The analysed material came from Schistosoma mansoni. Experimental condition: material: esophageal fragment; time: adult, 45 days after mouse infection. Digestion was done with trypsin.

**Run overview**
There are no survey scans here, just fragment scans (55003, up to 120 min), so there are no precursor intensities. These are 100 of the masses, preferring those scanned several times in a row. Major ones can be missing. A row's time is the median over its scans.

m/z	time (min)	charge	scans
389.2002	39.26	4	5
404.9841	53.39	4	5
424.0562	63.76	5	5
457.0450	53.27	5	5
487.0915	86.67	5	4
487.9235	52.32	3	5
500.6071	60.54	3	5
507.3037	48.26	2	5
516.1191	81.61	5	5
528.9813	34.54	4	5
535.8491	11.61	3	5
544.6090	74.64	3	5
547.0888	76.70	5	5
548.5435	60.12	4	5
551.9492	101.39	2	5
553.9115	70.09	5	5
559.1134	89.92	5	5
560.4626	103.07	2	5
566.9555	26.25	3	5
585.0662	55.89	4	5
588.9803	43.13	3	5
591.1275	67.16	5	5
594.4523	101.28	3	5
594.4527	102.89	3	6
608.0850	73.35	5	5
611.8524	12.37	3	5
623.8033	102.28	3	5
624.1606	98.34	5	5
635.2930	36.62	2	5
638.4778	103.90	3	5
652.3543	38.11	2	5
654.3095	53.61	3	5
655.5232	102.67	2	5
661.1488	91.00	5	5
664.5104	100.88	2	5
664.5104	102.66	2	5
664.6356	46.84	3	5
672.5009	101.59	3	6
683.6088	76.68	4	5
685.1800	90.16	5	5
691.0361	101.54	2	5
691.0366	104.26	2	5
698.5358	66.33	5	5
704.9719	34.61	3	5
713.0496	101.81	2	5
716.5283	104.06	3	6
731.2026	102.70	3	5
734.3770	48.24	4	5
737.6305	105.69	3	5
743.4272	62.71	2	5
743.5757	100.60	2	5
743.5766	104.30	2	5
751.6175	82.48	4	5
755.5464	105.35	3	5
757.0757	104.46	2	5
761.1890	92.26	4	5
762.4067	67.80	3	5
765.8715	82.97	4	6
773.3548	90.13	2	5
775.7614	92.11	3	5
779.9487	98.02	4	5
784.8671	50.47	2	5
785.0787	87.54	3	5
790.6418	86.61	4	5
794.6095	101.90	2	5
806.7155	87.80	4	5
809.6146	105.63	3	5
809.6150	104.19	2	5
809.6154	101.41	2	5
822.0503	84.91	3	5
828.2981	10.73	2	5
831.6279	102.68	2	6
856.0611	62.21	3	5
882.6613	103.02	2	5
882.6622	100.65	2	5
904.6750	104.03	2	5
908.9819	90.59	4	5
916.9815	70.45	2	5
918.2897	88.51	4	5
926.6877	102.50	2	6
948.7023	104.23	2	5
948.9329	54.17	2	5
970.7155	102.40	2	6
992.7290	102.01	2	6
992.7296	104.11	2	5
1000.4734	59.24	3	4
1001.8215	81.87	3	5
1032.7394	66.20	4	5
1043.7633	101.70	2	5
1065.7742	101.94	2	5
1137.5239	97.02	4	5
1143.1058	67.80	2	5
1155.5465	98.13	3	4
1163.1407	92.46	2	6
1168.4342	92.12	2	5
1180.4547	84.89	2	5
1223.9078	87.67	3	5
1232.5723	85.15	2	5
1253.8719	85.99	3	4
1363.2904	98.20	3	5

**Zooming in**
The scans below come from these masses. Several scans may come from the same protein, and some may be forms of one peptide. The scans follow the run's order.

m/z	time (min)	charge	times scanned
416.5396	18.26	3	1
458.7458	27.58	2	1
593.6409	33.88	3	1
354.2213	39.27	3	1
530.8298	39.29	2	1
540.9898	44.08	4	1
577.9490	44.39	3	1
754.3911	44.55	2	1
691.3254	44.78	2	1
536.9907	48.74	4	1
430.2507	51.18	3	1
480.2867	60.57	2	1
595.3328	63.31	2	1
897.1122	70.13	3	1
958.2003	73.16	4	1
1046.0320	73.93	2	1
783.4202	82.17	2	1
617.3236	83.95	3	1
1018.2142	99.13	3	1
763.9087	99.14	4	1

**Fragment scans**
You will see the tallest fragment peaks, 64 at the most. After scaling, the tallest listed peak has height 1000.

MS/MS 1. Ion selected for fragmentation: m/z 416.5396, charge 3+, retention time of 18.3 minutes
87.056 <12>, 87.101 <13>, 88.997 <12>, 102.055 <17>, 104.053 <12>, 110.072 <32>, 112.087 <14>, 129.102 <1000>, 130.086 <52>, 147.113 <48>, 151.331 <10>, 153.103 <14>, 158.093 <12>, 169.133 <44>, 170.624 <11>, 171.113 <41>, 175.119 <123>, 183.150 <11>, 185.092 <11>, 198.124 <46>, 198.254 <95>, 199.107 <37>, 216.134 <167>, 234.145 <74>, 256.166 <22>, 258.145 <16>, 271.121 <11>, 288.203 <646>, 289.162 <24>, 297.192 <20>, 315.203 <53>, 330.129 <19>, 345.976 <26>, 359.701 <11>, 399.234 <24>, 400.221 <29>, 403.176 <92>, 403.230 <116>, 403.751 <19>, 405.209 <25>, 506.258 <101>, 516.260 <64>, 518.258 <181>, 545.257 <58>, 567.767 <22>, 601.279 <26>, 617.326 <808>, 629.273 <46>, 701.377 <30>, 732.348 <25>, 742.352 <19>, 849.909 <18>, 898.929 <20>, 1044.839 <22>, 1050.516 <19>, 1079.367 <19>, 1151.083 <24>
Assigned peaks: [(147.113, "y1"), (234.145, "y2"), (405.209, "y4"), (506.258, "y5"), (732.348, "y7"), (567.767, "y10^2"), (516.260, "b4"), (742.352, "b6"), (129.102, "y1-H2O"), (130.086, "y1-NH3"), (216.134, "y2-H2O"), (87.056, "imm. N"), (102.055, "imm. E"), (104.053, "imm. M"), (112.087, "imm. R-NH3")]
Suggested sequence: IMRDPETGNSK
Match confidence: high, 90%
Probable second peptide in the scan: SKVDDLR, 2+, precursor 416.73. Ions: y1 175.119, y2 288.203, b3 315.203, y3 403.230, y4 518.258, b5 545.257, y5 617.326

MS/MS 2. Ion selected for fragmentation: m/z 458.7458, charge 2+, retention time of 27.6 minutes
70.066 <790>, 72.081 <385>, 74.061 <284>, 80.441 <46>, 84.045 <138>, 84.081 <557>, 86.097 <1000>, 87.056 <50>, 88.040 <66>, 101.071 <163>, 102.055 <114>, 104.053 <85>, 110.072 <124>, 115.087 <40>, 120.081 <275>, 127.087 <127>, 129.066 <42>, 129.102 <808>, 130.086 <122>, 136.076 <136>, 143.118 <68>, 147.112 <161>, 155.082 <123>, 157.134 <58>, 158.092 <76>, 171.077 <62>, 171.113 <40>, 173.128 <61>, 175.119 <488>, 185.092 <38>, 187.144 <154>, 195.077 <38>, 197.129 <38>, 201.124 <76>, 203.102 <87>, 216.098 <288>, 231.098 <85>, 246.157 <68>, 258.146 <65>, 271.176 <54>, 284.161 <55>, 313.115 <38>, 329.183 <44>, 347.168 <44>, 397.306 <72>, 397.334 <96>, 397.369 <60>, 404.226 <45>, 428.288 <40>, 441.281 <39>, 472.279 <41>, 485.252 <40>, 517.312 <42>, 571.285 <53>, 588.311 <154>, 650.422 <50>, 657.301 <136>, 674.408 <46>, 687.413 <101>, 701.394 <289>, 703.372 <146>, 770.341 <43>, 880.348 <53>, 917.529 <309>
Assigned peaks: [(175.119, "y1"), (347.168, "y3"), (588.311, "y5"), (701.394, "y6"), (216.098, "b2"), (329.183, "b3"), (158.092, "y1-NH3"), (571.285, "y5-NH3"), (74.061, "a1"), (84.045, "imm. Q-NH3"), (86.097, "imm. L/I"), (87.056, "imm. N"), (88.040, "imm. D"), (101.071, "imm. Q")]
Suggested sequence: TNIQIGDR
Match confidence: high, 95%

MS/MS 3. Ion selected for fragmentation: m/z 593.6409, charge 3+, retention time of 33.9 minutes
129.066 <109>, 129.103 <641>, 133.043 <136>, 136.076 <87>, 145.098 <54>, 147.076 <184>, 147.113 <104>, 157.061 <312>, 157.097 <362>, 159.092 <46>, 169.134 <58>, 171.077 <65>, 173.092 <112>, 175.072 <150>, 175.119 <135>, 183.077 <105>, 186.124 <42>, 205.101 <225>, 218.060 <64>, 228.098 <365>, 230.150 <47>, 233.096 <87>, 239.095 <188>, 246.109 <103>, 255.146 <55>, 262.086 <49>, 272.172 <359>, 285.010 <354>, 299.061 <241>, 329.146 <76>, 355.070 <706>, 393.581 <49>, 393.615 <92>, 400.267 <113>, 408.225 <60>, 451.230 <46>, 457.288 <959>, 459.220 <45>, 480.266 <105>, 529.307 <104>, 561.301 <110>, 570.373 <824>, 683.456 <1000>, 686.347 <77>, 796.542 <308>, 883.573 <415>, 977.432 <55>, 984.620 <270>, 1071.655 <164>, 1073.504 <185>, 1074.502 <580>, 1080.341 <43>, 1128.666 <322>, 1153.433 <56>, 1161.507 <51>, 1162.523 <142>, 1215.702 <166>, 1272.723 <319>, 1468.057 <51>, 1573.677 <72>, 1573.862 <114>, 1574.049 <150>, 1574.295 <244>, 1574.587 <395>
Assigned peaks: [(175.119, "y1"), (272.172, "y2"), (400.267, "y3"), (457.288, "y4"), (570.373, "y5"), (683.456, "y6"), (796.542, "y7"), (883.573, "y8"), (984.620, "y9"), (1071.655, "y10"), (1128.666, "y11"), (1215.702, "y12"), (1272.723, "y13"), (175.072, "b2"), (246.109, "b3"), (255.146, "y2-NH3"), (157.061, "b2-H2O"), (228.098, "b3-H2O"), (329.146, "b4-H2O"), (147.076, "a2"), (145.098, "internal AT-CO"), (173.092, "internal AT"), (186.124, "internal GK"), (218.060, "internal C(cam)G"), (262.086, "internal TC(cam)"), (133.043, "imm. C(cam)")]
Suggested sequence: SSATC(cam)GSGSTSILLGKPR
Match confidence: very high, 99%

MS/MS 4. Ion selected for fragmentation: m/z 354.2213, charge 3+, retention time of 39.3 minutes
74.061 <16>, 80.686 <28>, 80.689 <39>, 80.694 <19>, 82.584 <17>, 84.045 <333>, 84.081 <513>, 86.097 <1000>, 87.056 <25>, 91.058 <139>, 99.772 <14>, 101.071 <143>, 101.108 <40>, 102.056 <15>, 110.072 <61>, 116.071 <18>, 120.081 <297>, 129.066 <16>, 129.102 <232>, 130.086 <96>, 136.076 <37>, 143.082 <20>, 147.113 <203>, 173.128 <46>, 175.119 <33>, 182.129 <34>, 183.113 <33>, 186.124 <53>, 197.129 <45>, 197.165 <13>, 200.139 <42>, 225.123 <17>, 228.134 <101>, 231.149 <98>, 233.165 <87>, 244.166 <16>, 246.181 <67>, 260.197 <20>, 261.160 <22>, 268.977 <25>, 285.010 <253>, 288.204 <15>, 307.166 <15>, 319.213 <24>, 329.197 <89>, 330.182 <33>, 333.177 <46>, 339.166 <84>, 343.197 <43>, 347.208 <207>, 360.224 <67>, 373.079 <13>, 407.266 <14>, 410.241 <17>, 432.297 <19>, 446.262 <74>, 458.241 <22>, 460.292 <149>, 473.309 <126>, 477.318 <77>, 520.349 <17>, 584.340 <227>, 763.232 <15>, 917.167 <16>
Assigned peaks: [(147.113, "y1"), (74.061, "y1^2"), (246.181, "y2"), (360.224, "y3"), (473.309, "y4"), (200.139, "b2"), (347.208, "b3"), (460.292, "b4"), (129.102, "y1-H2O"), (130.086, "y1-NH3"), (343.197, "y3-NH3"), (584.340, "y5-NH3"), (182.129, "b2-H2O"), (183.113, "b2-NH3"), (329.197, "b3-H2O"), (330.182, "b3-NH3"), (101.108, "a1"), (319.213, "a3"), (432.297, "a4"), (228.134, "internal LN"), (233.165, "internal FL-CO"), (261.160, "internal FL"), (84.045, "imm. Q-NH3"), (84.081, "imm. K-NH3"), (86.097, "imm. L/I"), (87.056, "imm. N"), (101.071, "imm. Q"), (120.081, "imm. F")]
Suggested sequence: KAFLQLNVK
Match confidence: very high, 99%

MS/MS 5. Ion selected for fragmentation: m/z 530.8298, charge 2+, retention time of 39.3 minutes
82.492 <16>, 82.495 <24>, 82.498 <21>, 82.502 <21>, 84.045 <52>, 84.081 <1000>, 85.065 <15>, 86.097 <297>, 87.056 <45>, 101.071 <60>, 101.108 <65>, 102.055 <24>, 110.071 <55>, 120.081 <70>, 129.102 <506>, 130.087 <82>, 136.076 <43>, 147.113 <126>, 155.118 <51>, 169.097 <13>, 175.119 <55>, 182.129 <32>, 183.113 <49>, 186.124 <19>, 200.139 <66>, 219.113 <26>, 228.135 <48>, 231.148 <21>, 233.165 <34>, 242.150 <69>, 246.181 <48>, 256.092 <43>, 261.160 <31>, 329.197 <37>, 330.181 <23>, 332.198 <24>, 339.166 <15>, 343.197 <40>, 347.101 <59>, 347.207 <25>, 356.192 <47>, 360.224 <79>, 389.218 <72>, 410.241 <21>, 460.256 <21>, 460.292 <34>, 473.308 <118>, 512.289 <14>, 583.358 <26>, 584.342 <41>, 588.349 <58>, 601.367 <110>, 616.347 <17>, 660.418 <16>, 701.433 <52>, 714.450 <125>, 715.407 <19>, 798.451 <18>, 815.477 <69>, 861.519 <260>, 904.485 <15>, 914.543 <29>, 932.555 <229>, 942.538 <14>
Same neutral mass as scan 4, in a different charge state and at about the same time. Recurring here: scan 4's b2, b3, b4, y1, y2, y3 and y4.
Assigned peaks: [(147.113, "y1"), (246.181, "y2"), (360.224, "y3"), (473.308, "y4"), (601.367, "y5"), (714.450, "y6"), (861.519, "y7"), (932.555, "y8"), (200.139, "b2"), (347.207, "b3"), (460.292, "b4"), (588.349, "b5"), (701.433, "b6"), (815.477, "b7"), (914.543, "b8"), (129.102, "y1-H2O"), (130.087, "y1-NH3"), (343.197, "y3-NH3"), (584.342, "y5-NH3"), (182.129, "b2-H2O"), (183.113, "b2-NH3"), (329.197, "b3-H2O"), (330.181, "b3-NH3"), (798.451, "b7-NH3"), (101.108, "a1"), (219.113, "internal AF"), (228.135, "internal LN"), (233.165, "internal FL-CO"), (242.150, "internal LQ"), (261.160, "internal FL"), (332.198, "internal AFL"), (356.192, "internal QLN"), (389.218, "internal FLQ"), (460.256, "internal AFLQ"), (84.045, "imm. Q-NH3"), (84.081, "imm. K-NH3"), (86.097, "imm. L/I"), (87.056, "imm. N"), (101.071, "imm. Q"), (120.081, "imm. F")]
Suggested sequence: KAFLQLNVK
Match confidence: very high, 99%

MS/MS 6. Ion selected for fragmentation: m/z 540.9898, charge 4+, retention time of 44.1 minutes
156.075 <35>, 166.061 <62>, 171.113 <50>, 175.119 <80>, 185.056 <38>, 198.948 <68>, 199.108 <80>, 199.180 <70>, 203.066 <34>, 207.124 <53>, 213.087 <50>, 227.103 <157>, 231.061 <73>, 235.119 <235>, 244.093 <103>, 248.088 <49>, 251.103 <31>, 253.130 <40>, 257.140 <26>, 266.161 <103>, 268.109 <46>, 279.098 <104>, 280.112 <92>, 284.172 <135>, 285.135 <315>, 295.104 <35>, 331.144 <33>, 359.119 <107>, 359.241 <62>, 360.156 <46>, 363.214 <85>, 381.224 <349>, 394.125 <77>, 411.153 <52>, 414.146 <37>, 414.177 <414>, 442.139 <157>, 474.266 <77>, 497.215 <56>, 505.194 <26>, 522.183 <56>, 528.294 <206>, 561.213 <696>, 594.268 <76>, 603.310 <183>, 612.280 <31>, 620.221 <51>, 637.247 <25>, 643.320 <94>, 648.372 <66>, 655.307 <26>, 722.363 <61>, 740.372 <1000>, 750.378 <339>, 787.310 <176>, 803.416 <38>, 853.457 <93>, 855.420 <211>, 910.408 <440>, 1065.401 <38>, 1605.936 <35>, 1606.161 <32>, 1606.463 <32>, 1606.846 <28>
Assigned peaks: [(284.172, "y2"), (381.224, "y3"), (528.294, "y4"), (643.320, "y5"), (740.372, "y6"), (853.457, "y7"), (285.135, "b2"), (414.177, "b3"), (561.213, "b4"), (787.310, "b6"), (1065.401, "b8"), (266.161, "y2-H2O"), (363.214, "y3-H2O"), (722.363, "y6-H2O"), (497.215, "b4-CH4SO"), (594.268, "b5-CH4SO"), (257.140, "a2"), (199.108, "internal PE-CO"), (203.066, "internal DD-CO"), (207.124, "internal PH-CO"), (213.087, "internal PD"), (227.103, "internal PE"), (231.061, "internal DD"), (235.119, "internal PH"), (244.093, "internal DQ"), (251.103, "internal YD-CO"), (279.098, "internal YD"), (359.119, "internal DDQ"), (360.156, "internal PDF"), (394.125, "internal YDD"), (414.146, "internal HEM(ox)"), (505.194, "internal PEYD"), (522.183, "internal YDDQ"), (620.221, "internal PEYDD")]
Suggested sequence: FHEM(ox)PEYDDQLPDFPHK
Match confidence: very high, 99%

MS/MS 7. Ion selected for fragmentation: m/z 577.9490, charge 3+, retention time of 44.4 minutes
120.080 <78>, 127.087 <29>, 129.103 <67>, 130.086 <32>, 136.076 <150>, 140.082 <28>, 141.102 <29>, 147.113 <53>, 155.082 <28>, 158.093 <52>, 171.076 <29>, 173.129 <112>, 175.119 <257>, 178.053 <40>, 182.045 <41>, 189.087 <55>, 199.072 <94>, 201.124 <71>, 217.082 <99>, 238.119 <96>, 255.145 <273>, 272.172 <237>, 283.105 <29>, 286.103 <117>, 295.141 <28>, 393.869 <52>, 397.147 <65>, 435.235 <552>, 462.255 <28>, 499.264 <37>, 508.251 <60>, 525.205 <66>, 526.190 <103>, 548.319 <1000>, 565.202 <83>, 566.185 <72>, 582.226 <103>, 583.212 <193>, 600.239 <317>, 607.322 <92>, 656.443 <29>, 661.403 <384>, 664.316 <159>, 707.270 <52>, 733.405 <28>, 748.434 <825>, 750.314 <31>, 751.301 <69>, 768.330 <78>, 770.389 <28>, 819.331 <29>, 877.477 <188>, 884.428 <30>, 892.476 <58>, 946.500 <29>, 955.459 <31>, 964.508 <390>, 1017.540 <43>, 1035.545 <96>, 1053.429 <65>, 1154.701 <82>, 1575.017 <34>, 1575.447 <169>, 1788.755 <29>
Assigned peaks: [(175.119, "y1"), (272.172, "y2"), (435.235, "y3"), (548.319, "y4"), (661.403, "y5"), (748.434, "y6"), (877.477, "y7"), (964.508, "y8"), (1035.545, "y9"), (600.239, "b6"), (768.330, "b8"), (255.145, "y2-NH3"), (946.500, "y8-H2O"), (1017.540, "y9-H2O"), (283.105, "b3-NH3"), (397.147, "b4-NH3"), (525.205, "b5-H2O"), (526.190, "b5-NH3"), (582.226, "b6-H2O"), (583.212, "b6-NH3"), (750.314, "b8-H2O"), (751.301, "b8-NH3"), (1053.429, "b11-H2O"), (158.093, "a2"), (127.087, "internal GP-CO"), (155.082, "internal GP"), (173.129, "internal SL-CO"), (189.087, "internal SE-CO"), (199.072, "internal SE-H2O"), (201.124, "internal SL"), (217.082, "internal SE"), (136.076, "imm. Y")]
Suggested sequence: QGNNEGPASESLLYPR
Match confidence: very high, 99%

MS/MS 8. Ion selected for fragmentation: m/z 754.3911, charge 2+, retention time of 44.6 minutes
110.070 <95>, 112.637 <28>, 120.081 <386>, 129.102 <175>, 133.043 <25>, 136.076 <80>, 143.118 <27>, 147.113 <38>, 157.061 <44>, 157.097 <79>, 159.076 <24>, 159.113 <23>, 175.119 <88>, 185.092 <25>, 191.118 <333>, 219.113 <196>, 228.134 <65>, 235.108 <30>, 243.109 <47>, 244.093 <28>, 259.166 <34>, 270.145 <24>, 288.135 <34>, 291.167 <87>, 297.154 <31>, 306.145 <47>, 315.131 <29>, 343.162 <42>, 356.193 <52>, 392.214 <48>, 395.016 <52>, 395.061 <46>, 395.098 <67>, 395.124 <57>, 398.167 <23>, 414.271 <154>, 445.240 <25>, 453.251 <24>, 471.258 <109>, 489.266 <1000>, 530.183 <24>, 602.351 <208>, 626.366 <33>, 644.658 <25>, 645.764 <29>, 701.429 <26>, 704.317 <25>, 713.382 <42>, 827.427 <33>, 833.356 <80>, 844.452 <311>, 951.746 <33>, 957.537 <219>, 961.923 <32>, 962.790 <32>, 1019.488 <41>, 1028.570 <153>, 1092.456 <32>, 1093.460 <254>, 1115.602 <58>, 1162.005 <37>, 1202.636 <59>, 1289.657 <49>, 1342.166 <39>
Assigned peaks: [(147.113, "y1"), (291.167, "y3"), (392.214, "y4"), (489.266, "y5"), (602.351, "y6"), (844.452, "y8"), (957.537, "y9"), (1028.570, "y10"), (1115.602, "y11"), (1202.636, "y12"), (219.113, "b2"), (306.145, "b3"), (129.102, "y1-H2O"), (471.258, "y5-H2O"), (713.382, "y7-NH3"), (827.427, "y8-NH3"), (288.135, "b3-H2O"), (191.118, "a2"), (159.076, "internal SA"), (228.134, "internal LN"), (235.108, "internal FS"), (243.109, "internal NQ"), (343.162, "internal PTGS"), (356.193, "internal LNQ"), (120.081, "imm. F")]
Suggested sequence: AFSSSALNQLPTGSK
Match confidence: very high, 99%

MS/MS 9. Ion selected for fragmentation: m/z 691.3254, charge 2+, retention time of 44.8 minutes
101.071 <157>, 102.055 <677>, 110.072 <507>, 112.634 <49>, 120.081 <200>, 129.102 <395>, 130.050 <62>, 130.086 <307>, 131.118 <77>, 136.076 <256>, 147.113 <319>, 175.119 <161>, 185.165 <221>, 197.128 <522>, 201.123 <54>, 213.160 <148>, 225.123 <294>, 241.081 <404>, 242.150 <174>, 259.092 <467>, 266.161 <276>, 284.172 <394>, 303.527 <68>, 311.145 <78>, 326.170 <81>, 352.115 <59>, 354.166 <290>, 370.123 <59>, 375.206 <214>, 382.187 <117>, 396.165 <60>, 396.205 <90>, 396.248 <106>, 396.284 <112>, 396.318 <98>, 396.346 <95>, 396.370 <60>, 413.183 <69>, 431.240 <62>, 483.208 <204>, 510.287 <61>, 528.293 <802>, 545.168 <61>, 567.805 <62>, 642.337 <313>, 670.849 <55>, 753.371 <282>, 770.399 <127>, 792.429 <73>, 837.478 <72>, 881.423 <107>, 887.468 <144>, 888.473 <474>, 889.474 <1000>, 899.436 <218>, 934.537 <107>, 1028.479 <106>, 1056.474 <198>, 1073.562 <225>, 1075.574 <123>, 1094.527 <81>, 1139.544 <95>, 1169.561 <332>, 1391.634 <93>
Assigned peaks: [(147.113, "y1"), (284.172, "y2"), (431.240, "y3"), (528.293, "y4"), (642.337, "y5"), (770.399, "y6"), (899.436, "y7"), (1028.479, "y8"), (225.123, "b2"), (354.166, "b3"), (483.208, "b4"), (129.102, "y1-H2O"), (130.086, "y1-NH3"), (266.161, "y2-H2O"), (753.371, "y6-NH3"), (881.423, "y7-H2O"), (197.128, "a2"), (326.170, "a3"), (382.187, "internal PFH"), (101.071, "imm. Q"), (102.055, "imm. E"), (110.072, "imm. H"), (120.081, "imm. F")]
Suggested sequence: (pyro)-QLEEEQNPFHK
Match confidence: very high, 99%

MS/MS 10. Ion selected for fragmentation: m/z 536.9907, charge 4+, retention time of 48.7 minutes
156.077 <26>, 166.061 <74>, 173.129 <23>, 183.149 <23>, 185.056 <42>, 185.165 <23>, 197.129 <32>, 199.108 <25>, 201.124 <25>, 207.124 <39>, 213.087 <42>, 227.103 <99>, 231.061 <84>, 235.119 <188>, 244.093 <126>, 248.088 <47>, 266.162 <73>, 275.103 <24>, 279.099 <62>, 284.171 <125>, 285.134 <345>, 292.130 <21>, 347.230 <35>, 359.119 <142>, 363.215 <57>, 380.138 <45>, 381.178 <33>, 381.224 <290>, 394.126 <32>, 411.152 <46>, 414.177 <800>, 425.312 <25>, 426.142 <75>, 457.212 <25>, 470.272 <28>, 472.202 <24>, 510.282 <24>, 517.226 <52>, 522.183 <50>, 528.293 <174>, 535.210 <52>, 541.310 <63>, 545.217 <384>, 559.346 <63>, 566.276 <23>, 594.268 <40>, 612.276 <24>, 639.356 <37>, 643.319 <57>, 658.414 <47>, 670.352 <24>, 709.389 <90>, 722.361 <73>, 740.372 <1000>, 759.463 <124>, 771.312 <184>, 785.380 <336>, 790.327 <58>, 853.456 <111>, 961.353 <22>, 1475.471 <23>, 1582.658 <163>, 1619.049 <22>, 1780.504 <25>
Relative to scan 6, the neutral mass is about 16.00 Da lighter. The peaks in common include scan 6's b2, b3, y2, y3, y4, y5, y6 and y7. Shifted by that mass: scan 6's b4 to 545.217, b6 to 771.312.
Assigned peaks: [(284.171, "y2"), (381.224, "y3"), (528.293, "y4"), (643.319, "y5"), (740.372, "y6"), (853.456, "y7"), (285.134, "b2"), (414.177, "b3"), (545.217, "b4"), (771.312, "b6"), (266.162, "y2-H2O"), (363.215, "y3-H2O"), (510.282, "y4-H2O"), (722.361, "y6-H2O"), (517.226, "a4"), (199.108, "internal PE-CO"), (207.124, "internal PH-CO"), (213.087, "internal PD"), (227.103, "internal PE"), (231.061, "internal DD"), (235.119, "internal PH"), (244.093, "internal DQ"), (279.099, "internal YD"), (359.119, "internal DDQ"), (394.126, "internal YDD"), (472.202, "internal DDQL"), (522.183, "internal YDDQ"), (594.268, "internal PDFPH")]
Suggested sequence: FHEMPEYDDQLPDFPHK
Match confidence: very high, 99%
Probable second peptide in the scan: RIEAAEDIAYQLSK, 3+, precursor 536.28. Ions: y3 347.230, b4 470.272, b5 541.310, b6 670.352, y6 709.389, b7 785.380

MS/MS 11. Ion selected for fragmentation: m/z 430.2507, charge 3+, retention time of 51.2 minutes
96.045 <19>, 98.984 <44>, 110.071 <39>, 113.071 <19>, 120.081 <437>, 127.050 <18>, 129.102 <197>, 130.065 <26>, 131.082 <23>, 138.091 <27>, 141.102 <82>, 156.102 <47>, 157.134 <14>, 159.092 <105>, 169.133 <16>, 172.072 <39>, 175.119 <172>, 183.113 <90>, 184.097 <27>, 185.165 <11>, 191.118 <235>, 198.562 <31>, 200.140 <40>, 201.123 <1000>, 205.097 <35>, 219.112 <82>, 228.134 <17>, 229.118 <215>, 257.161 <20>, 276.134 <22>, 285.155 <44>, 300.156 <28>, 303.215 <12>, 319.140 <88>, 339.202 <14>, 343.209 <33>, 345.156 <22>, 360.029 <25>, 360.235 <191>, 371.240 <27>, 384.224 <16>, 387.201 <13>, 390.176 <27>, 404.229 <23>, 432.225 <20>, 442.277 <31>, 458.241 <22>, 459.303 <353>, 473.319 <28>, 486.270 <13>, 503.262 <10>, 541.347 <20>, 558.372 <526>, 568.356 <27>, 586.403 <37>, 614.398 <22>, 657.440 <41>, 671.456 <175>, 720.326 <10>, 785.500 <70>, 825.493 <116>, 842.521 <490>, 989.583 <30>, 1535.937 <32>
Assigned peaks: [(175.119, "y1"), (303.215, "y2"), (360.235, "y3"), (459.303, "y4"), (558.372, "y5"), (671.456, "y6"), (785.500, "y7"), (842.521, "y8"), (989.583, "y9"), (229.118, "b2"), (300.156, "b3"), (343.209, "y3-NH3"), (442.277, "y4-NH3"), (541.347, "y5-NH3"), (825.493, "y8-NH3"), (201.123, "a2"), (172.072, "internal GN"), (191.118, "internal AF-CO"), (200.140, "internal NI-CO"), (205.097, "internal FG"), (219.112, "internal AF"), (228.134, "internal NI"), (276.134, "internal AFG"), (285.155, "internal GNI"), (319.140, "internal FGN"), (384.224, "internal GNIV"), (390.176, "internal AFGN"), (432.225, "internal FGNI"), (120.081, "imm. F")]
Suggested sequence: DLAFGNIVVGKR
Match confidence: very high, 99%

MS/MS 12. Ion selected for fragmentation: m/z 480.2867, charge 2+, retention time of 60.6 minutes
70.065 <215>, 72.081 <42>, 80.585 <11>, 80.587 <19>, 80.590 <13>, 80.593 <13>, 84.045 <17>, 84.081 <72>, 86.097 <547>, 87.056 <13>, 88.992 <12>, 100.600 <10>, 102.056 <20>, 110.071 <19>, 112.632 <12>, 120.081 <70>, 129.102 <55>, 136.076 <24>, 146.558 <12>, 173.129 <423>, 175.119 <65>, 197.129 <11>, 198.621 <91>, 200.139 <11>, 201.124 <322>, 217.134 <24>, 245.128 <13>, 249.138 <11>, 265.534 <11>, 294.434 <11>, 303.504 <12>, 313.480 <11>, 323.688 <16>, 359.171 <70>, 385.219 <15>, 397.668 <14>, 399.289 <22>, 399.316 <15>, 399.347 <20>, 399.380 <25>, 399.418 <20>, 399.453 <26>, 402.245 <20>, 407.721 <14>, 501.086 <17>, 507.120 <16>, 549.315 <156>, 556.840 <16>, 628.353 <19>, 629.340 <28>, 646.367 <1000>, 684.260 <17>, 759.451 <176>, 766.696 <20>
Assigned peaks: [(175.119, "y1"), (402.245, "y3"), (549.315, "y4"), (646.367, "y5"), (323.688, "y5^2"), (759.451, "y6"), (201.124, "b2"), (385.219, "y3-NH3"), (629.340, "y5-NH3"), (173.129, "a2"), (217.134, "internal PF-CO"), (245.128, "internal PF"), (359.171, "internal PFN"), (70.065, "imm. P"), (86.097, "imm. L/I"), (87.056, "imm. N"), (120.081, "imm. F")]
Suggested sequence: SLLPFNIR
Match confidence: very high, 99%

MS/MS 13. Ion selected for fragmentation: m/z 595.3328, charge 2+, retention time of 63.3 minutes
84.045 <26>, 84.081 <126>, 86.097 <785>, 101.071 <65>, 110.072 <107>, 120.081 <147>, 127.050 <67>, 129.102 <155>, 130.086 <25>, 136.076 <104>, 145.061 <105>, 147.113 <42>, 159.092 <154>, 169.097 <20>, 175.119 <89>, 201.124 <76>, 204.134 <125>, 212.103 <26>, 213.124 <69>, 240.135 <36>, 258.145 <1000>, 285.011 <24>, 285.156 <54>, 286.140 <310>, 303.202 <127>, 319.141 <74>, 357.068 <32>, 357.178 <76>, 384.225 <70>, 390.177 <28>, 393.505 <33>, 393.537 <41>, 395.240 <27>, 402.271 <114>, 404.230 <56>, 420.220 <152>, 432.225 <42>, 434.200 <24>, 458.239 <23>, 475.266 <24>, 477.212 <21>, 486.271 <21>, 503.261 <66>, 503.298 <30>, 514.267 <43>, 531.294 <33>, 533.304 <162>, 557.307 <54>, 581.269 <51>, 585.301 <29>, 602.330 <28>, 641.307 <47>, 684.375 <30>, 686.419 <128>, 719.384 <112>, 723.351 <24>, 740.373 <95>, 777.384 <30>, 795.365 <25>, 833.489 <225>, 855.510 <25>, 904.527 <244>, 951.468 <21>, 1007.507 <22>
Assigned peaks: [(147.113, "y1"), (204.134, "y2"), (303.202, "y3"), (402.271, "y4"), (686.419, "y7"), (833.489, "y8"), (904.527, "y9"), (286.140, "b2"), (357.178, "b3"), (129.102, "y1-H2O"), (130.086, "y1-NH3"), (145.061, "a1"), (258.145, "a2"), (285.156, "internal GNI"), (319.141, "internal FGN"), (384.225, "internal GNIV"), (390.177, "internal AFGN"), (432.225, "internal FGNI"), (84.081, "imm. K-NH3"), (86.097, "imm. L/I"), (120.081, "imm. F")]
Suggested sequence: (cam)-DLAFGNIVVGK
Match confidence: moderate, 70%

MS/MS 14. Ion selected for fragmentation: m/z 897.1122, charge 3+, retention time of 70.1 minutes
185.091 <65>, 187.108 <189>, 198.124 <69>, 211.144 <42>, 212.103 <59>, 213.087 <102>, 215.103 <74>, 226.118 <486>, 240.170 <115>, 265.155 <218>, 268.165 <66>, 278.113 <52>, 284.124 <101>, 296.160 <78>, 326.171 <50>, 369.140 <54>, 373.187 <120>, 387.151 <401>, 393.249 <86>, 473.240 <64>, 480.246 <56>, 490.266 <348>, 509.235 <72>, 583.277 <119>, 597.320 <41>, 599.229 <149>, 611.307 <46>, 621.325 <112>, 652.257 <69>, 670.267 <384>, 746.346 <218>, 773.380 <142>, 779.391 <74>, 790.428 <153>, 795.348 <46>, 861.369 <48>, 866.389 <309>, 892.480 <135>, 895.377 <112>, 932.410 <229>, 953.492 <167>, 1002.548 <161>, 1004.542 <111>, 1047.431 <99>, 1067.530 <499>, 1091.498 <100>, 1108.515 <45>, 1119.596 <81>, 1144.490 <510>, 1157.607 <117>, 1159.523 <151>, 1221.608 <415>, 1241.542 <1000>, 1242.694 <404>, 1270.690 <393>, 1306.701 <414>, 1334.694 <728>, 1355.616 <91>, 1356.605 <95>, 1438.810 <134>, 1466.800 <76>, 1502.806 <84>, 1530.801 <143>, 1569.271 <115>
Assigned peaks: [(265.155, "y2"), (490.266, "y4"), (773.380, "y7"), (1159.523, "y11"), (790.428, "b6"), (953.492, "b7"), (1067.530, "b8"), (1221.608, "b10"), (611.307, "b10^2"), (1334.694, "b11"), (1530.801, "b13"), (473.240, "y4-NH3"), (1157.607, "b10-CH4SO"), (1270.690, "b11-CH4SO"), (1306.701, "a11"), (268.165, "internal PGI"), (284.124, "internal PDA"), (373.187, "internal PQF"), (387.151, "internal PSSD"), (509.235, "internal PDAPQ"), (599.229, "internal PSSDPD")]
Suggested sequence: YM(ox)RPLLYNPGIPVPSSDPDAPQFV
Match confidence: high, 90%
Probable second peptide in the scan: DVDPPTPLDSALLNPPDADYSYSAR, 3+, precursor 897.09. Ions: b2 215.103, y6 746.346, y7 861.369, y8 932.410, y9 1047.431, b11 1108.515, y10 1144.490, y11 1241.542

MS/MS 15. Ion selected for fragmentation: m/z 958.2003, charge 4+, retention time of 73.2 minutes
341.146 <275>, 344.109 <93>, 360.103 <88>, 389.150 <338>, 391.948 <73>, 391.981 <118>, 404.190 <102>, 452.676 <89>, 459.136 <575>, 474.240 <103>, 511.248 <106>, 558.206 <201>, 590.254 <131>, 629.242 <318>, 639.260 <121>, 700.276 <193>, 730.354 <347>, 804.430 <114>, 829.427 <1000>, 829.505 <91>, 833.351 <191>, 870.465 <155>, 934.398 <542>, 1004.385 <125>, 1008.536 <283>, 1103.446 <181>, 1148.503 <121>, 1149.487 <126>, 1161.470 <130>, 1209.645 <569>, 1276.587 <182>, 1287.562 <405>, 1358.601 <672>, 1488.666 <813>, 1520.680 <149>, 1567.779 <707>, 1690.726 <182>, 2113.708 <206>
Assigned peaks: [(404.190, "y3"), (590.254, "y5"), (833.351, "y7"), (934.398, "y8"), (1148.503, "y10"), (1276.587, "y11"), (1488.666, "y13"), (1690.726, "y15"), (730.354, "b6"), (829.427, "b7"), (341.146, "internal PDQ"), (389.150, "internal LC(cam)D"), (511.248, "internal PDQGL")]
Suggested sequence: IM(ox)RPTDVPDQGLLC(cam)DLLWSDPDKDVTGWGENDR
Match confidence: high, 90%

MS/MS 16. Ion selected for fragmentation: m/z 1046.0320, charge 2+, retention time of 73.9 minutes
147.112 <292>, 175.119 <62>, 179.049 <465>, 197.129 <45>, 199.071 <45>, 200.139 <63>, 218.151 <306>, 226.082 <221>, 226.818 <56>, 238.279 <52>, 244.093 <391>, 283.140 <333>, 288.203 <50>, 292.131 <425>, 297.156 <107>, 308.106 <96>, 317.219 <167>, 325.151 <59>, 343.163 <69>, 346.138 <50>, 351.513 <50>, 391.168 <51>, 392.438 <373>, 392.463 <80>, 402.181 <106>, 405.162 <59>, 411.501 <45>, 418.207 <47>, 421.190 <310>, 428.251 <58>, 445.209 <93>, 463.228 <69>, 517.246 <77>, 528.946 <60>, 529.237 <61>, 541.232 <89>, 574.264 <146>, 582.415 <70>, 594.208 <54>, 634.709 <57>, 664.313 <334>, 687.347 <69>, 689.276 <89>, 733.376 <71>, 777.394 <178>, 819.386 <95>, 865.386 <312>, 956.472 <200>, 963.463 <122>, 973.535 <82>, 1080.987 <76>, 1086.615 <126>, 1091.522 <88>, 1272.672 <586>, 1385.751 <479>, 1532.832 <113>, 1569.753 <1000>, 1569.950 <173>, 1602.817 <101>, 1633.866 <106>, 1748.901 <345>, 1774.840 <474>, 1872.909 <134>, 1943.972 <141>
Assigned peaks: [(147.112, "y1"), (218.151, "y2"), (317.219, "y3"), (973.535, "y8"), (1086.615, "y9"), (1272.672, "y11"), (1385.751, "y12"), (1532.832, "y13"), (1633.866, "y14"), (1748.901, "y15"), (244.093, "b2"), (343.163, "b3"), (819.386, "b7"), (1774.840, "b15"), (200.139, "y2-H2O"), (428.251, "y4-H2O"), (1943.972, "y17-H2O"), (226.082, "b2-H2O"), (325.151, "b3-H2O"), (541.232, "b5-H2O"), (689.276, "b6-NH3")]
Suggested sequence: ENVDTFIGELREEIEVAK
Match confidence: very high, 99%

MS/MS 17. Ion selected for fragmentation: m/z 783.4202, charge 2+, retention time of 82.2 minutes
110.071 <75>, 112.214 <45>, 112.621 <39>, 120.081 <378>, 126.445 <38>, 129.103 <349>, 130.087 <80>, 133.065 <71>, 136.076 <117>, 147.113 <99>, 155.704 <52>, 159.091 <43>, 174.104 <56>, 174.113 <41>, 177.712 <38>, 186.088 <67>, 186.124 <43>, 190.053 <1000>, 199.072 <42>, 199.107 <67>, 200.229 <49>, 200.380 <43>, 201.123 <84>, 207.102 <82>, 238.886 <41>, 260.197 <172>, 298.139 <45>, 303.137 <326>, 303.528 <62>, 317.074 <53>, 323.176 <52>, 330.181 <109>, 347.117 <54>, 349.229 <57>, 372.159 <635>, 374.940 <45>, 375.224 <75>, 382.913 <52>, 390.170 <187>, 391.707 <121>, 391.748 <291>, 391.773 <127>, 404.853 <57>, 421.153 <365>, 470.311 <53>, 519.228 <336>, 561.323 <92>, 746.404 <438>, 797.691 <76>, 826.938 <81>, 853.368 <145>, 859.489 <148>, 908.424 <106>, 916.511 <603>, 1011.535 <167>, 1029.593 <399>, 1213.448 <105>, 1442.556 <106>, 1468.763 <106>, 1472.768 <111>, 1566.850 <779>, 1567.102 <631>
Assigned peaks: [(147.113, "y1"), (260.197, "y2"), (375.224, "y3"), (561.323, "y5"), (746.404, "y7"), (859.489, "y8"), (916.511, "y9"), (1029.593, "y10"), (190.053, "b1"), (303.137, "b2"), (390.170, "b3"), (129.103, "y1-H2O"), (130.087, "y1-NH3"), (372.159, "b3-H2O"), (519.228, "b4-H2O"), (186.088, "internal GQ"), (201.123, "internal LS"), (120.081, "imm. F")]
Suggested sequence: (ac)-M(ox)LSFLGLGQSVDIK
Match confidence: high, 90%

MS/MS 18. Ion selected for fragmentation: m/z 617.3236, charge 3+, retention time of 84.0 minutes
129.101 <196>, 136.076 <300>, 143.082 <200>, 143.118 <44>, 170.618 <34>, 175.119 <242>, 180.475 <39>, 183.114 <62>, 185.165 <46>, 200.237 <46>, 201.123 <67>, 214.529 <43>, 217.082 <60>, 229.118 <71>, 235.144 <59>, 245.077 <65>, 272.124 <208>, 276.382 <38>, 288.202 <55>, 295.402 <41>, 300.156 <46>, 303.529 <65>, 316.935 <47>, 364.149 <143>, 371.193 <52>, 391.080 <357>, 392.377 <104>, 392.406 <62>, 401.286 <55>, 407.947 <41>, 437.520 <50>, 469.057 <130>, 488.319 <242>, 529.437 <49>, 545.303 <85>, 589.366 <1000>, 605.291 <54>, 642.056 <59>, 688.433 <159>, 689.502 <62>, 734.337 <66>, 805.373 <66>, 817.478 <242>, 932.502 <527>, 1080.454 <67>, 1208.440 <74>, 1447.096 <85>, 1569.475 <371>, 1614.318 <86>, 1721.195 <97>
Assigned peaks: [(175.119, "y1"), (288.202, "y2"), (401.286, "y3"), (488.319, "y4"), (589.366, "y5"), (688.433, "y6"), (817.478, "y7"), (932.502, "y8"), (143.082, "b2"), (272.124, "b3"), (371.193, "b4"), (734.337, "b7"), (805.373, "b8"), (183.114, "internal VT-H2O"), (201.123, "internal VT"), (217.082, "internal DE-CO"), (229.118, "internal EV"), (245.077, "internal DE"), (300.156, "internal AEV"), (364.149, "internal YEA"), (136.076, "imm. Y")]
Suggested sequence: AAEVYEAAIDEVTSILR
Match confidence: very high, 99%

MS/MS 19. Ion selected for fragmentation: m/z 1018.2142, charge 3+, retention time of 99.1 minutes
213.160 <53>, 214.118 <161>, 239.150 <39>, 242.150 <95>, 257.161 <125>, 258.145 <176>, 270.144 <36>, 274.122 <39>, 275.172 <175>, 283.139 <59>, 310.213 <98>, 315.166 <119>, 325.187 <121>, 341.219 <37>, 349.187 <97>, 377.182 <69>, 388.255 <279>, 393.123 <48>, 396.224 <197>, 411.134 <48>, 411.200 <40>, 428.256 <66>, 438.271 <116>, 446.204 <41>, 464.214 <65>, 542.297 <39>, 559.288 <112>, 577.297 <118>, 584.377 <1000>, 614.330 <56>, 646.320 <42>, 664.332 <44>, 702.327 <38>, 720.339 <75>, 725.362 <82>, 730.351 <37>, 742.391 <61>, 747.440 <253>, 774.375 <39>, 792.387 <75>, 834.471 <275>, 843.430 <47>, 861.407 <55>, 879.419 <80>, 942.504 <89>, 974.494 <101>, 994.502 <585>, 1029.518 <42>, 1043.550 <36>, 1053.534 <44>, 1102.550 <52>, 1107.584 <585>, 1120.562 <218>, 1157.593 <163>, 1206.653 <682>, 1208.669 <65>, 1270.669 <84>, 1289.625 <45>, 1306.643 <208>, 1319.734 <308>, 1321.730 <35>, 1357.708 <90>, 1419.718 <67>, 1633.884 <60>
Assigned peaks: [(275.172, "y2"), (388.255, "y3"), (584.377, "y5"), (747.440, "y6"), (834.471, "y7"), (994.502, "y8"), (1107.584, "y9"), (1206.653, "y10"), (1319.734, "y11"), (1633.884, "y14"), (214.118, "b3"), (377.182, "b4"), (464.214, "b5"), (577.297, "b6"), (664.332, "b7"), (792.387, "b8"), (879.419, "b9"), (1120.562, "b11"), (1306.643, "b12"), (1419.718, "b13"), (257.161, "y2-H2O"), (258.145, "y2-NH3"), (446.204, "b5-H2O"), (559.288, "b6-H2O"), (646.320, "b7-H2O"), (774.375, "b8-H2O"), (861.407, "b9-H2O"), (974.494, "b10-H2O"), (1102.550, "b11-H2O"), (1289.625, "b12-NH3"), (349.187, "a4"), (213.160, "internal IV"), (242.150, "internal IQ"), (274.122, "internal LC(cam)"), (310.213, "internal PVI"), (315.166, "internal LSN"), (341.219, "internal NLI"), (393.123, "internal C(cam)SY-H2O"), (411.134, "internal C(cam)SY"), (438.271, "internal PVIQ")]
Suggested sequence: AAAYSLSQSIQWLSNLIVLC(cam)SYPVIQK
Match confidence: very high, 99%

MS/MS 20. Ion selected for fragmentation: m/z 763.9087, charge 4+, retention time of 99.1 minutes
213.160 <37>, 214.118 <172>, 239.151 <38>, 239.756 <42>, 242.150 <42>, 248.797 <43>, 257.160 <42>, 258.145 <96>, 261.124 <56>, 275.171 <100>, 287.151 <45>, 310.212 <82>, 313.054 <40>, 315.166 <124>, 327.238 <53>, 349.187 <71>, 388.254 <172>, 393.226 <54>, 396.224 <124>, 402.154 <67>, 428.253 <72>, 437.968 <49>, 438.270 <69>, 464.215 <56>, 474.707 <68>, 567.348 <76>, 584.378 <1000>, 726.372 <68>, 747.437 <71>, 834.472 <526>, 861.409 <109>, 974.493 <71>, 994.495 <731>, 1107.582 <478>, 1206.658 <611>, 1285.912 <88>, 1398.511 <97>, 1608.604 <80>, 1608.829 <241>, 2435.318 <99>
The same neutral mass as scan 19, at another charge and at about the same time. Shared peaks include scan 19's y2, y3, y5, y6, y7, y8, y9 and y10.
Assigned peaks: [(275.171, "y2"), (388.254, "y3"), (584.378, "y5"), (747.437, "y6"), (834.472, "y7"), (994.495, "y8"), (1107.582, "y9"), (1206.658, "y10"), (214.118, "b3"), (464.215, "b5"), (257.160, "y2-H2O"), (258.145, "y2-NH3"), (567.348, "y5-NH3"), (861.409, "b9-H2O"), (974.493, "b10-H2O"), (213.160, "internal IV"), (242.150, "internal IQ"), (261.124, "internal YP"), (310.212, "internal PVI"), (315.166, "internal LSN"), (438.270, "internal PVIQ")]
Suggested sequence: AAAYSLSQSIQWLSNLIVLC(cam)SYPVIQK
Match confidence: high, 90%

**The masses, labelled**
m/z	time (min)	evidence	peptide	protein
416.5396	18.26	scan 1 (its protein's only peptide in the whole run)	IMRDPETGNSK	Splicing factor 3B subunit 4 (G4LZ80) (rests on one peptide)
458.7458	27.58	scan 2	TNIQIGDR	PDZ domain-containing protein (A0A5K4F910)
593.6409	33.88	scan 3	SSATC(cam)GSGSTSILLGKPR	Peroxidase (A0A5K4F4L5)
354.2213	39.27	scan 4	KAFLQLNVK	GTP1
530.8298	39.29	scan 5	KAFLQLNVK	GTP1
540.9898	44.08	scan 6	FHEM(ox)PEYDDQLPDFPHK	MEG-4 (10.3) family (C4QKE8)
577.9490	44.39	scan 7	QGNNEGPASESLLYPR	GTP1
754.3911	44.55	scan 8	AFSSSALNQLPTGSK	PDZ domain-containing protein (A0A5K4F910)
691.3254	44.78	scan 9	(pyro)-QLEEEQNPFHK	MEG-4 (10.3) family (C4QKE8)
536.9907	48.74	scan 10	FHEMPEYDDQLPDFPHK	MEG-4 (10.3) family (C4QKE8)
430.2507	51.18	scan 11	DLAFGNIVVGKR	GTP1
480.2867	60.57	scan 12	SLLPFNIR	Peroxidase (A0A5K4F4L5)
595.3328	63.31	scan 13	(cam)-DLAFGNIVVGK (uncertain)	GTP1, if the peptide is right
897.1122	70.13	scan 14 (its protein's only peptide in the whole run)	YM(ox)RPLLYNPGIPVPSSDPDAPQFV	Transmembrane protein (A0A3Q0KRF7) (rests on one peptide)
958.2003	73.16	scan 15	IM(ox)RPTDVPDQGLLC(cam)DLLWSDPDKDVTGWGENDR	Serine/threonine-protein phosphatase (Q3ZFF5)
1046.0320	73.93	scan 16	ENVDTFIGELREEIEVAK	GTP1
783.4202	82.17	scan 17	(ac)-M(ox)LSFLGLGQSVDIK	Putative vacuolar protein sorting 26, vps26 (A0A3Q0KV94)
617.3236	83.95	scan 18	AAEVYEAAIDEVTSILR	Peroxidase (A0A5K4F4L5)
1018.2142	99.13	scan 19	AAAYSLSQSIQWLSNLIVLC(cam)SYPVIQK	GTP1
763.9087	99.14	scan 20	AAAYSLSQSIQWLSNLIVLC(cam)SYPVIQK	GTP1

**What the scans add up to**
- Scans 2 and 8: 2 peptides of PDZ domain-containing protein (A0A5K4F910). These scans cover residues 1302-1316 and 2021-2028 of its 2292 residues.
- Scans 3, 12 and 18: 3 peptides of Peroxidase (A0A5K4F4L5). These scans cover residues 604-620, 888-905 and 954-961 of its 1412 residues.
- Scans 4, 5, 7, 11, 16, 19 and 20: 5 peptides of Glucose transport protein (GTP1, Q26579). These scans cover residues 224-250, 406-432, 471-482 and 497-512 of its 521 residues. Scan 13 may belong here too.
- Scans 6, 9 and 10: 2 peptides of MEG-4 (10.3) family (C4QKE8). These scans cover residues 45-72 of its 107 residues.